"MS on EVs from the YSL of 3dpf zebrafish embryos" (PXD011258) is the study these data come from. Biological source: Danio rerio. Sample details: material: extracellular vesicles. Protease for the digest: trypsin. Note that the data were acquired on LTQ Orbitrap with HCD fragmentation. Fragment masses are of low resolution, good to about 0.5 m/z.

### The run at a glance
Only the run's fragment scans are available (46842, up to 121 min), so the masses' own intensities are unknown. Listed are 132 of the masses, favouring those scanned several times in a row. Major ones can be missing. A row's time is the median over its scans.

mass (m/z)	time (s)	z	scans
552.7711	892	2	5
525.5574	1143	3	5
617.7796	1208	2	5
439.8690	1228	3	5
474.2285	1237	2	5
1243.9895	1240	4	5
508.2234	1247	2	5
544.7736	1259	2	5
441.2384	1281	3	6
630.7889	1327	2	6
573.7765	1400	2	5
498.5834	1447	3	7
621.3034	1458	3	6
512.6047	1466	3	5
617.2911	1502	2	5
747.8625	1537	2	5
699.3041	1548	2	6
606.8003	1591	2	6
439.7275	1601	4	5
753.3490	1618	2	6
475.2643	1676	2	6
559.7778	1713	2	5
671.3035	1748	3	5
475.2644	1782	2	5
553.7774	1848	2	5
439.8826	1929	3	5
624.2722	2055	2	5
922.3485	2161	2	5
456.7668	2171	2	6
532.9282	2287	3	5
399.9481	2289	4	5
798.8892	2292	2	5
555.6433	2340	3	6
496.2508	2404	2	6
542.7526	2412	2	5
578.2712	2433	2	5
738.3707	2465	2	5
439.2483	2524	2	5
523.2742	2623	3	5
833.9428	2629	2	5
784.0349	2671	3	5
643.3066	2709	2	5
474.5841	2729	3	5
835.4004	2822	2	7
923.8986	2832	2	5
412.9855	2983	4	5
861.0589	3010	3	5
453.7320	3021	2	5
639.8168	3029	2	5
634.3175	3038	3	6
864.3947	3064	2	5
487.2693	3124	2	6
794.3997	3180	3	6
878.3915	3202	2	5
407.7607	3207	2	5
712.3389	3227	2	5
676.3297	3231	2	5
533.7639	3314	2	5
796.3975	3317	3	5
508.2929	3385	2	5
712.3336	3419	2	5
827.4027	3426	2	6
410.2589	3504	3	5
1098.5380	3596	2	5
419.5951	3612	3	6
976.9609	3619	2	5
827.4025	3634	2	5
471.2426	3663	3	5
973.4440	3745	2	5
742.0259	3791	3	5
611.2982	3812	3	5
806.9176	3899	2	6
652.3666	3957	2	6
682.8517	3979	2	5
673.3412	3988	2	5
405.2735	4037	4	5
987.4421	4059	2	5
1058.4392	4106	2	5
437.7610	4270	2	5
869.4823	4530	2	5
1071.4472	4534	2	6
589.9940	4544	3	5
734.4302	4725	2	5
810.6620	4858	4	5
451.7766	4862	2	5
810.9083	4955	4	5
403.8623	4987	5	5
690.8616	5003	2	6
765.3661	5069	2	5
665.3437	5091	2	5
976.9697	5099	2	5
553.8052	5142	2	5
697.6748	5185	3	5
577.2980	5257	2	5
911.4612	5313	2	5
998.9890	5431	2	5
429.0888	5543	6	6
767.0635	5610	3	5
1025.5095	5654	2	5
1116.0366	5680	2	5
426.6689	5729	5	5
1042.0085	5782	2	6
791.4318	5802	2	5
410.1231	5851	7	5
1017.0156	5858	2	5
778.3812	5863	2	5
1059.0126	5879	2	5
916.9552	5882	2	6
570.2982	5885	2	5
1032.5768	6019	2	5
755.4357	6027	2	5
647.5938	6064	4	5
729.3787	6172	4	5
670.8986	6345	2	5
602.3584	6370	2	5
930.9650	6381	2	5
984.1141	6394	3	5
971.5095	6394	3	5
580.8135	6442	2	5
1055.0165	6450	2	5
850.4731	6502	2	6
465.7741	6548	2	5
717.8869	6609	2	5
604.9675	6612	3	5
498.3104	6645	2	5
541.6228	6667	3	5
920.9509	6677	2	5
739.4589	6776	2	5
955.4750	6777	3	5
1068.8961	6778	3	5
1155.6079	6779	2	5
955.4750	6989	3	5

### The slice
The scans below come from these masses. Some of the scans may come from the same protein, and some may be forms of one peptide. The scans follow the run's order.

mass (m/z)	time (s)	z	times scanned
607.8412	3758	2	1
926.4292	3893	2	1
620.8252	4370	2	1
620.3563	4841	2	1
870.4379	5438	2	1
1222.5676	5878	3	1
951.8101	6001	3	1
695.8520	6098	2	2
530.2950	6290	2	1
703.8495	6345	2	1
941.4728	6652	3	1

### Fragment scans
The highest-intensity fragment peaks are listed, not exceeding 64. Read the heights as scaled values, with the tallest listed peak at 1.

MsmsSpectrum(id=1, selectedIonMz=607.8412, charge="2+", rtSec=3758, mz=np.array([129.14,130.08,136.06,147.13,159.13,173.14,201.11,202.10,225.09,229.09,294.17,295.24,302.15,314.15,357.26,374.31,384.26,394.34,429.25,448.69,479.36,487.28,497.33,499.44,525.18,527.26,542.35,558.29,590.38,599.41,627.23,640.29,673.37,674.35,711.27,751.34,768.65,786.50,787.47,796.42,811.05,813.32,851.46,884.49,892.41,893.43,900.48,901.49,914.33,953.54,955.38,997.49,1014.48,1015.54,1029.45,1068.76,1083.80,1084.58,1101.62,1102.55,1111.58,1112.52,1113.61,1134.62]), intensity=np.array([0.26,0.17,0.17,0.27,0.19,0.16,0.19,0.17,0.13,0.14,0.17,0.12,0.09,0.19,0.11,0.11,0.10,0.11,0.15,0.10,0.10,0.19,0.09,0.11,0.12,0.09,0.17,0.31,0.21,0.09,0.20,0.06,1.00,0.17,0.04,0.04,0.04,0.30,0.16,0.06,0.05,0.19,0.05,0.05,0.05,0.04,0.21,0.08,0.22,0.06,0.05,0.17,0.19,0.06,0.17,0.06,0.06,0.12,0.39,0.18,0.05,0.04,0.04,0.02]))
Leading candidate: ISNNLN[Deamidated]ALNIK (confident, 99%)
Protein: Apolipoprotein Bb, tandem duplicate 1 isoform X1 (apobb.1, A0A8M2B7H0)
Assignments: {"673.37": "y6", "1101.62": "y10", "558.29": "y5", "786.50": "y7", "147.13": "y1", "129.14": "y1-H2O", "900.48": "y8", "1014.48": "y9", "201.11": "b2", "487.28": "y4", "1102.55": "y10 13C", "542.35": "b5", "674.35": "y6 13C", "997.49": "y9-NH3", "173.14": "a2", "787.47": "y7 13C", "429.25": "b4", "1084.58": "y10-NH3", "525.18": "b5-NH3", "374.31": "y3", "357.26": "y3-NH3", "901.49": "y8 13C", "1015.54": "y9 13C", "640.29": "b6-NH3", "955.38": "b9", "711.27": "b7-NH3"}

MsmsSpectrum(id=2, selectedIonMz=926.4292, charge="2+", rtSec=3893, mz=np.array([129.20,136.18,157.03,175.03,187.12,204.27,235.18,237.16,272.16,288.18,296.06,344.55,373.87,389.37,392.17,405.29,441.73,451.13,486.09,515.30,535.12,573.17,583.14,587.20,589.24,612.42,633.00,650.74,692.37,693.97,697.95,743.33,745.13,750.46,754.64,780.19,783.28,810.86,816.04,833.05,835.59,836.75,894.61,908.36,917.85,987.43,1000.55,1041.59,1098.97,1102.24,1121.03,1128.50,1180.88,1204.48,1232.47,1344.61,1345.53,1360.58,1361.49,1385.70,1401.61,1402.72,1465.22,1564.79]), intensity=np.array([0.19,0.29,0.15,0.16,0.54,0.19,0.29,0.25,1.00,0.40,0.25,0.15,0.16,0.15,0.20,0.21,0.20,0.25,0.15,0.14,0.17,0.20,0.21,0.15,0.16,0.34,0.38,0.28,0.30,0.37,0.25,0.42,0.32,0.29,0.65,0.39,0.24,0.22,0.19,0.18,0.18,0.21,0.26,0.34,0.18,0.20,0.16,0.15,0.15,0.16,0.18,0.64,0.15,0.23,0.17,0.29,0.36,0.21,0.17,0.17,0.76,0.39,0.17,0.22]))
Leading candidate: SVTYGSESNFNSQYLR (confident, 99%)
Protein: Apolipoprotein Bb, tandem duplicate 1 isoform X1 (apobb.1, A0A8M2B7H0)
Assignments: {"1401.61": "y12", "1128.50": "y9", "187.12": "b2", "288.18": "y2", "780.19": "y6", "1402.72": "y12 13C", "908.36": "b9-NH3", "1344.61": "y11", "136.18": "imm(Y)", "451.13": "b4 or y3", "1564.79": "y13 or b14", "175.03": "y1", "157.03": "y1-H2O", "1041.59": "y8"}

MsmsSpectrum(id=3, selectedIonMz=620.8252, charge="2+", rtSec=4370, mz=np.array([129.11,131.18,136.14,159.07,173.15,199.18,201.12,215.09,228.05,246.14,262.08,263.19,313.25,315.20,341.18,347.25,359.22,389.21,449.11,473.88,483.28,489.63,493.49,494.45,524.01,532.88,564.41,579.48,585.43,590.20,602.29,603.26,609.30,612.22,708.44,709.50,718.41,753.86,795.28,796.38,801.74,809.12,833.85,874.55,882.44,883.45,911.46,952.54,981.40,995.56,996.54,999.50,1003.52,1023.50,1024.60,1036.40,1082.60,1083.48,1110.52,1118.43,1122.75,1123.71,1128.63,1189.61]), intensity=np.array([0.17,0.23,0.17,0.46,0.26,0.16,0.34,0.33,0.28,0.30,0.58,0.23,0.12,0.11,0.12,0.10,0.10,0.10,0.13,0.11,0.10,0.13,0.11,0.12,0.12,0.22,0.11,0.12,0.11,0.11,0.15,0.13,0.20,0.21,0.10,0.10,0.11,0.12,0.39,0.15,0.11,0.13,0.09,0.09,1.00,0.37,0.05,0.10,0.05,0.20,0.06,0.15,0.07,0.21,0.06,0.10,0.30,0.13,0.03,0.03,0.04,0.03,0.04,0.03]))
Leading candidate: SASLSSVDFISK (confident, 99%)
Protein: Apolipoprotein Bb, tandem duplicate 1 isoform X1 (apobb.1, A0A8M2B7H0)
Assignments: {"882.44": "y8", "159.07": "b2", "795.28": "y7", "883.45": "y8 13C", "1082.60": "y10", "246.14": "b3", "228.05": "b3-H2O", "131.18": "a2", "995.56": "y9", "609.30": "y5", "129.11": "y1-H2O", "796.38": "y7 13C", "1083.48": "y10 13C", "341.18": "b4-H2O", "359.22": "b4", "708.44": "y6", "347.25": "y3", "996.54": "y9 13C"}

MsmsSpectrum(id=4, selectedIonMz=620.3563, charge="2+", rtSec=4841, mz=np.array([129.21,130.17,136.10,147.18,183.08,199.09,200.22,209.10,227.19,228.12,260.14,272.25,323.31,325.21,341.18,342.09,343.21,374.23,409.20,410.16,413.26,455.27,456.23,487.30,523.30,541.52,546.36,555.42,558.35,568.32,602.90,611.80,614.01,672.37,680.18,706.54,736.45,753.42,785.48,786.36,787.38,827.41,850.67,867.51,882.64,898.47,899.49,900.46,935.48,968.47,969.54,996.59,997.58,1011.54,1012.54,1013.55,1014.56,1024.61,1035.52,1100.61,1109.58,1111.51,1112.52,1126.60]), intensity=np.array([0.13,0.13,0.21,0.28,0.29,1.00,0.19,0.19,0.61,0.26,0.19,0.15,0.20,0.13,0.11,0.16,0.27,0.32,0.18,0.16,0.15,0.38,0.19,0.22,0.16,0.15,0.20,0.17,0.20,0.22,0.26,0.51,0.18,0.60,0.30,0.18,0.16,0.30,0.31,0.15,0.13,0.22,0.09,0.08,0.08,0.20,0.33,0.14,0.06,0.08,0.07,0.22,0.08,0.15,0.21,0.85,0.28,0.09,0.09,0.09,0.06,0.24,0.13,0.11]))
Relative to scan 1, this peptide measures about 25.03 Da heavier. Recurring here: scan 1's y1, y3, y4 and y5.
Leading candidate: [Delta:H(2)C(2)]-ISNNLNALNIK (fairly confident, 85%)
Protein: Apolipoprotein Bb, tandem duplicate 1 isoform X1 (apobb.1, A0A8M2B7H0)
Assignments: {"199.09": "a2", "1013.55": "y9", "227.19": "b2", "672.37": "y6", "611.80": "parent-H2O^2", "455.27": "b4", "899.49": "y8", "374.23": "y3", "785.48": "y7", "753.42": "b7", "147.18": "y1", "1014.56": "y9 13C", "487.30": "y4", "568.32": "b5", "996.59": "y9-NH3", "558.35": "y5", "209.10": "b2-H2O", "260.14": "y2", "736.45": "b7-NH3", "786.36": "y7 13C", "900.46": "y8 13C", "341.18": "b3", "1100.61": "y10", "997.58": "y9-NH3 13C"}

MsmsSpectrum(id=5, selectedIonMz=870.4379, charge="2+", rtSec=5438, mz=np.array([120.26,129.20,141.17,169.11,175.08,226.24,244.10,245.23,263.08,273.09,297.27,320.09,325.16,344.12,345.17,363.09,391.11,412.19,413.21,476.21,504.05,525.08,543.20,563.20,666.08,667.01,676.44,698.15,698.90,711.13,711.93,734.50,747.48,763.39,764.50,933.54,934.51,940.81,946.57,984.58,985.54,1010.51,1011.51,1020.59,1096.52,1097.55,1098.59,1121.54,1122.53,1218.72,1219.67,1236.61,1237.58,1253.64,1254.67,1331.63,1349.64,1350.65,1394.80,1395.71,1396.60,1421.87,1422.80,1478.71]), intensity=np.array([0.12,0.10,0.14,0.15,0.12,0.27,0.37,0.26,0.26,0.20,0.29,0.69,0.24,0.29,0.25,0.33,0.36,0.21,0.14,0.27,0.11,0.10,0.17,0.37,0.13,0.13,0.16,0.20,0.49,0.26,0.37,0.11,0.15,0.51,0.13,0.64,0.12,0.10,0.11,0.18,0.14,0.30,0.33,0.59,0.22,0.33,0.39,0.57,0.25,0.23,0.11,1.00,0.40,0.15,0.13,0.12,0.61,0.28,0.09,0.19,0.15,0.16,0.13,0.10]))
Leading candidate: FN[Deamidated]GALDTSGLSLSVETK (confident, 98%)
Protein: Apolipoprotein Bb, tandem duplicate 1 isoform X1 (apobb.1, A0A8M2B7H0)
Assignments: {"1236.61": "y12", "320.09": "b3", "933.54": "y9", "1349.64": "y13", "1020.59": "y10", "1121.54": "y11", "763.39": "y7", "1237.58": "y12 13C", "563.20": "y5", "391.11": "b4", "363.09": "a4", "1350.65": "y13 13C", "476.21": "y4", "263.08": "b2", "711.13": "y14^2", "1122.53": "y11 13C", "676.44": "y6", "764.50": "y7 13C", "934.51": "y9 13C", "1331.63": "y13-H2O"}

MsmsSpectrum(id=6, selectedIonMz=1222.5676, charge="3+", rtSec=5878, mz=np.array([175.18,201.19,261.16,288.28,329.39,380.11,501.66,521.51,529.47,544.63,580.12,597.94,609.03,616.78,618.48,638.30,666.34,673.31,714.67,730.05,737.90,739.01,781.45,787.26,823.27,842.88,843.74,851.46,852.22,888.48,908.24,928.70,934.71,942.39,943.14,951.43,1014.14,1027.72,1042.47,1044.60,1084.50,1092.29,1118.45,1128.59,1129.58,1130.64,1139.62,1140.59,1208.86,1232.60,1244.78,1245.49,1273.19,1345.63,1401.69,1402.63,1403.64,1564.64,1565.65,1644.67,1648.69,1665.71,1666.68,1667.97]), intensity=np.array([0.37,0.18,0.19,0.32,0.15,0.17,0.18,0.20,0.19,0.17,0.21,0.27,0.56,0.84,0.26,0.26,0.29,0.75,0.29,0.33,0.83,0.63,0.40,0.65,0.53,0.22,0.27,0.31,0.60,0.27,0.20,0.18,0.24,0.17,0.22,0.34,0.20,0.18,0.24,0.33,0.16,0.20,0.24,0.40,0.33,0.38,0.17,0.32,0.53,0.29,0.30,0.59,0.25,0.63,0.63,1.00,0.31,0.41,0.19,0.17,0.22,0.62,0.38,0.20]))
Against scan 2, this peptide measures about 1813.84 Da heavier. Shared peaks include scan 2's y1, y2, y9 and y12.
Leading candidate: LM[Oxidation]GSHMSQNTEIEVAGLSVTYGSESNFNSQYLR (fairly confident, 85%); alternatively LMGSHM[Oxidation]SQNTEIEVAGLSVTYGSESNFNSQYLR (doubtful, 15%)
Protein: Apolipoprotein Bb, tandem duplicate 1 isoform X1 (apobb.1, A0A8M2B7H0)
Assignments, assuming the first: {"616.78": "b11^2", "737.90": "b13^2", "673.31": "b6", "787.26": "b14^2", "1401.69": "y12", "1345.63": "b12", "1665.71": "y14", "1564.64": "y13", "1128.59": "y9", "1666.68": "y14 13C", "175.18": "y1", "951.43": "b18^2", "1129.58": "y9 13C", "288.28": "y2", "851.46": "b16^2", "1232.60": "b11", "666.34": "y5", "888.48": "b8", "1273.19": "y23-H2O^2", "1042.47": "b20-H2O^2", "1648.69": "y14-NH3", "521.51": "y8^2", "908.24": "b17^2", "1565.65": "y13 13C", "261.16": "b2", "501.66": "b9^2", "942.39": "b18-H2O^2", "1644.67": "b15"}

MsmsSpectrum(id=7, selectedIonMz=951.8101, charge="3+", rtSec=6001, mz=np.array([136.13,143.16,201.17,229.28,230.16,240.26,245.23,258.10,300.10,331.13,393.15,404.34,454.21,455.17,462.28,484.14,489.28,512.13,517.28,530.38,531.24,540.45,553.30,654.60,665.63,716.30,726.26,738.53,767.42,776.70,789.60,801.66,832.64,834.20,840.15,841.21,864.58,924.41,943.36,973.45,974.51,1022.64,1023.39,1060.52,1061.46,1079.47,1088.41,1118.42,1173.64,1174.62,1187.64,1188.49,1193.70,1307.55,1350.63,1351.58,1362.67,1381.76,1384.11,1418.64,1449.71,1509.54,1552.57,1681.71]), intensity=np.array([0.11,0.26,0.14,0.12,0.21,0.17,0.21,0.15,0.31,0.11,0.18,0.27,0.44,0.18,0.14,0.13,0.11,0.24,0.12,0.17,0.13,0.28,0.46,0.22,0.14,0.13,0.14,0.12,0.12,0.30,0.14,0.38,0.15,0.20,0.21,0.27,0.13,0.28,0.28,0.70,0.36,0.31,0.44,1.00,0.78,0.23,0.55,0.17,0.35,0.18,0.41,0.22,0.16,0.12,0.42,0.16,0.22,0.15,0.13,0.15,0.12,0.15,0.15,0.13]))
Leading candidate: [Carbamidomethyl]-ISLEHTGQVGLDEDEISGDGNLLGSIK (tentative, 50%); alternatively ISLEH[Carbamidomethyl]TGQVGLDEDEISGDGNLLGSIK (doubtful, 15%)
Protein: Apolipoprotein Bb, tandem duplicate 1 isoform X1 (apobb.1, A0A8M2B7H0), if the peptide is right
Assignments, assuming the first: {"1060.52": "y11", "1061.46": "y11 13C", "973.45": "y10", "801.66": "y8", "974.51": "y10 13C", "1173.64": "y12", "1022.64": "b9", "776.70": "b14^2", "540.45": "b10^2", "841.21": "b15^2", "404.34": "y4", "143.16": "a1", "512.13": "b9^2", "1079.47": "b10", "654.60": "b12^2", "230.16": "a2", "240.26": "b2-H2O", "258.10": "b2", "1418.64": "b13-H2O", "462.28": "b8^2", "738.53": "b6", "1307.55": "b12", "517.28": "y5", "767.42": "b14-H2O^2 or a7"}

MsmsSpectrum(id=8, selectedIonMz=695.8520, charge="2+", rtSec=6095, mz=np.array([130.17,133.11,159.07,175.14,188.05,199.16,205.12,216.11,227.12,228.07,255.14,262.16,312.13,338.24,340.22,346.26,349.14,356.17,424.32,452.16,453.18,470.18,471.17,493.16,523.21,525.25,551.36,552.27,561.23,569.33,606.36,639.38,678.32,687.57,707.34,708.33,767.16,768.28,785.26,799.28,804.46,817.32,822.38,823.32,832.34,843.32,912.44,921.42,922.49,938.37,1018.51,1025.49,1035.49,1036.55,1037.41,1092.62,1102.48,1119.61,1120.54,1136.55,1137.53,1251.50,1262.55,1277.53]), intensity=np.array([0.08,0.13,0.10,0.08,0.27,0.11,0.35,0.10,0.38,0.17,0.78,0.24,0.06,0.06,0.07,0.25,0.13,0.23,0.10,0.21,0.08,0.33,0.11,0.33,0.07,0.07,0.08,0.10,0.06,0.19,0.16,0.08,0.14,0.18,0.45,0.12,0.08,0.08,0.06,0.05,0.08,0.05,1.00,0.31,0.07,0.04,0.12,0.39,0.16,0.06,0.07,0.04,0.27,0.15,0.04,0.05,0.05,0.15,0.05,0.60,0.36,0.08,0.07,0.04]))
Leading candidate: [Delta:H(2)C(2)]-IDTNVDTLFGNR (leaning, 80%)
Protein: Apolipoprotein Bb, tandem duplicate 1 isoform X1 (apobb.1, A0A8M2B7H0), if the peptide is right
Assignments: {"822.38": "y7", "255.14": "b2", "1136.55": "y10", "707.34": "y6", "921.42": "y8", "227.12": "a2", "1137.53": "y10 13C", "493.16": "y4", "470.18": "b4", "823.32": "y7 13C", "1035.49": "y9", "346.26": "y3", "356.17": "b3", "452.16": "b4-H2O", "569.33": "b5", "922.49": "y8 13C", "606.36": "y5", "1119.61": "y10-NH3", "1036.55": "y9 13C", "708.33": "y6 13C", "471.17": "b4 13C", "552.27": "b5-NH3", "804.46": "y7-H2O", "1251.50": "y11", "551.36": "b5-H2O", "175.14": "y1", "1018.51": "y9-NH3", "338.24": "b3-H2O", "785.26": "b7", "1102.48": "b10", "1120.54": "y10-NH3 13C"}

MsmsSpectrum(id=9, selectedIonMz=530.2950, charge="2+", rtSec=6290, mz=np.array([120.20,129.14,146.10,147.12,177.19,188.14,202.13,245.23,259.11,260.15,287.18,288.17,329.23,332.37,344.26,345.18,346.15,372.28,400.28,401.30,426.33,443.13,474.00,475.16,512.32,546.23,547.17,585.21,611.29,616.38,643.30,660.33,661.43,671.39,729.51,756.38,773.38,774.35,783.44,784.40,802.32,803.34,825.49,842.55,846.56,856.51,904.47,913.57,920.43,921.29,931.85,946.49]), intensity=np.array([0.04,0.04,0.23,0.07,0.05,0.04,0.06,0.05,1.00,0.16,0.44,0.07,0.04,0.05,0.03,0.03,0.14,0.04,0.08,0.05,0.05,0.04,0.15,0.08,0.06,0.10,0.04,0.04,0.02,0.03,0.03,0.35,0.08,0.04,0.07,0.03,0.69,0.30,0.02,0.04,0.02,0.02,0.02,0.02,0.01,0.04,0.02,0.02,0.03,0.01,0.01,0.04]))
Leading candidate: [Delta:H(2)C(2)]-LFLNAEGAAK (leaning, 65%)
Protein: Apolipoprotein Bb, tandem duplicate 1 isoform X1 (apobb.1, A0A8M2B7H0), if the peptide is right
Assignments: {"259.11": "a2", "773.38": "y8", "287.18": "b2", "660.33": "y7", "774.35": "y8 13C", "346.15": "y4", "546.23": "y6", "661.43": "y7 13C", "400.28": "b3", "147.12": "y1", "329.23": "y4-NH3", "372.28": "a3", "547.17": "y6 13C", "120.20": "imm(F)", "129.14": "y1-H2O", "585.21": "b5", "643.30": "y7-NH3", "920.43": "y9", "756.38": "y8-NH3", "842.55": "b8", "921.29": "y9 13C"}

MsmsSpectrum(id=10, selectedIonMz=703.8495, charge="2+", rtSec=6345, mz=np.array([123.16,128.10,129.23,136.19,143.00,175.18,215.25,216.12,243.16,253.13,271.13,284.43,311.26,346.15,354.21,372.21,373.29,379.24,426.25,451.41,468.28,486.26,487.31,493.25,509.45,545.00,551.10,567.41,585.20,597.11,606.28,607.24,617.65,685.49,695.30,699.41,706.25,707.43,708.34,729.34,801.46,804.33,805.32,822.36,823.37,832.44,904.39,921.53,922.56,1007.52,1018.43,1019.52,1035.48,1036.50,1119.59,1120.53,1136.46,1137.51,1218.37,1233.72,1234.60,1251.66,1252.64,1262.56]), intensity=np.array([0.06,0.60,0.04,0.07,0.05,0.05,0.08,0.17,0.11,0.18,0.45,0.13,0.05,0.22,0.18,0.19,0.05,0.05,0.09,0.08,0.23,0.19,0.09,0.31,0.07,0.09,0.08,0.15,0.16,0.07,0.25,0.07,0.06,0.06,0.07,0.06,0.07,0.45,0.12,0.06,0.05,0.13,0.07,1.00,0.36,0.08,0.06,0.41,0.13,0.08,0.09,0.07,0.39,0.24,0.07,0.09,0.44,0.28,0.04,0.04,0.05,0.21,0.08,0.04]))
Leading candidate: [Acetyl]-IDTNVDTLFGNR (fairly confident, 85%)
Protein: Apolipoprotein Bb, tandem duplicate 1 isoform X1 (apobb.1, A0A8M2B7H0)
Assignments: {"822.36": "y7", "128.10": "a1", "707.43": "y6", "271.13": "b2", "1136.46": "y10", "921.53": "y8", "1035.48": "y9", "823.37": "y7 13C", "493.25": "y4", "1137.51": "y10 13C", "606.28": "y5", "1036.50": "y9 13C", "468.28": "b4-H2O", "346.15": "y3", "1251.66": "y11", "486.26": "b4", "372.21": "b3", "354.21": "b3-H2O", "253.13": "b2-H2O", "585.20": "b5", "567.41": "b5-H2O", "922.56": "y8 13C", "804.33": "y7-H2O", "708.34": "y6 13C", "243.16": "a2", "1018.43": "y9-NH3", "1252.64": "y11 13C", "607.24": "y5 13C", "1019.52": "y9-NH3 13C", "1119.59": "y10-NH3", "904.39": "y8-NH3", "175.18": "y1", "1234.60": "y11-NH3", "373.29": "b3 13C", "801.46": "b7", "1233.72": "y11-H2O"}

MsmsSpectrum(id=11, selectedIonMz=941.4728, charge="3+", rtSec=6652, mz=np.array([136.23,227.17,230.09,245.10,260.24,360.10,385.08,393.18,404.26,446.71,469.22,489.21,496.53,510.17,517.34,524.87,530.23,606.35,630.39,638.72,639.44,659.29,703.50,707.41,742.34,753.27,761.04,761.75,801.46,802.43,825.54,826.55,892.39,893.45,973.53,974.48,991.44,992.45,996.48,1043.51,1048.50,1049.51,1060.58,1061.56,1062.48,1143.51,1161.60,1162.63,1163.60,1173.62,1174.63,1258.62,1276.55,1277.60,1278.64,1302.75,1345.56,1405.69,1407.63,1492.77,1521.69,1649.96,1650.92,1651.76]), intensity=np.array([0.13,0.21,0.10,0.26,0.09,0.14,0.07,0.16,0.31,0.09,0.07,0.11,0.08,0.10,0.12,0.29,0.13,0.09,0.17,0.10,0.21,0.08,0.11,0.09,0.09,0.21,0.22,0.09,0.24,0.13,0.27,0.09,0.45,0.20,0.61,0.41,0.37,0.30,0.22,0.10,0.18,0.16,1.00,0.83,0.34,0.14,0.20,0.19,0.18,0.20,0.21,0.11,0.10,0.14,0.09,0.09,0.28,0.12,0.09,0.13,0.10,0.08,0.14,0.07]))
Leading candidate: [Delta:H(2)C(2)]-ISLEHTGQVGLDEDEISGDGNLLGSIK (leaning, 75%)
Protein: Apolipoprotein Bb, tandem duplicate 1 isoform X1 (apobb.1, A0A8M2B7H0), if the peptide is right
Assignments: {"1060.58": "y11", "1061.56": "y11 13C", "973.53": "y10", "892.39": "b8", "974.48": "y10 13C", "991.44": "b9", "404.26": "y4", "992.45": "b9 13C", "524.87": "b10^2", "825.54": "b15^2", "801.46": "y8", "761.04": "b14^2", "227.17": "b2", "1161.60": "b11", "1173.62": "y12", "893.45": "b8 13C", "1048.50": "b10", "630.39": "y6", "1143.51": "b11-H2O", "802.43": "y8 13C", "517.34": "y5", "1405.69": "b13", "1258.62": "b12-H2O", "703.50": "b13^2", "638.72": "b12^2", "1043.51": "y11-NH3", "1276.55": "b12", "707.41": "b6", "260.24": "y2", "606.35": "b5", "1302.75": "y13", "446.71": "b8^2", "496.53": "b9^2", "469.22": "b4"}

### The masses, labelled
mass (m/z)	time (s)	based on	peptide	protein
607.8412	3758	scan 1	ISNNLN[Deamidated]ALNIK	apobb.1
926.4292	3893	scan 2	SVTYGSESNFNSQYLR	apobb.1
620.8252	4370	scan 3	SASLSSVDFISK	apobb.1
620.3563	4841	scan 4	[Delta:H(2)C(2)]-ISNNLNALNIK	apobb.1
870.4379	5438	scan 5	FN[Deamidated]GALDTSGLSLSVETK	apobb.1
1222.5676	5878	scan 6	LM[Oxidation]GSHMSQNTEIEVAGLSVTYGSESNFNSQYLR (site uncertain)	apobb.1
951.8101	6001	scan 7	[Carbamidomethyl]-ISLEHTGQVGLDEDEISGDGNLLGSIK (only a guess)	apobb.1, if the peptide is right
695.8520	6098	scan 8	[Delta:H(2)C(2)]-IDTNVDTLFGNR (uncertain)	apobb.1, if the peptide is right
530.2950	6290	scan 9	[Delta:H(2)C(2)]-LFLNAEGAAK (uncertain)	apobb.1, if the peptide is right
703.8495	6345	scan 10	[Acetyl]-IDTNVDTLFGNR	apobb.1
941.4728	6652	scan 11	[Delta:H(2)C(2)]-ISLEHTGQVGLDEDEISGDGNLLGSIK (uncertain)	apobb.1, if the peptide is right

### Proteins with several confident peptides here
- Scans 1, 2, 3, 4, 5, 6 and 10: 6 peptides of Apolipoprotein Bb, tandem duplicate 1 isoform X1 (apobb.1, A0A8M2B7H0). These scans cover residues 1542-1553, 1616-1632, 1647-1658, 1683-1693 and 1745-1777 of its 3739 residues. Scans 7, 8, 9 and 11 may belong here too.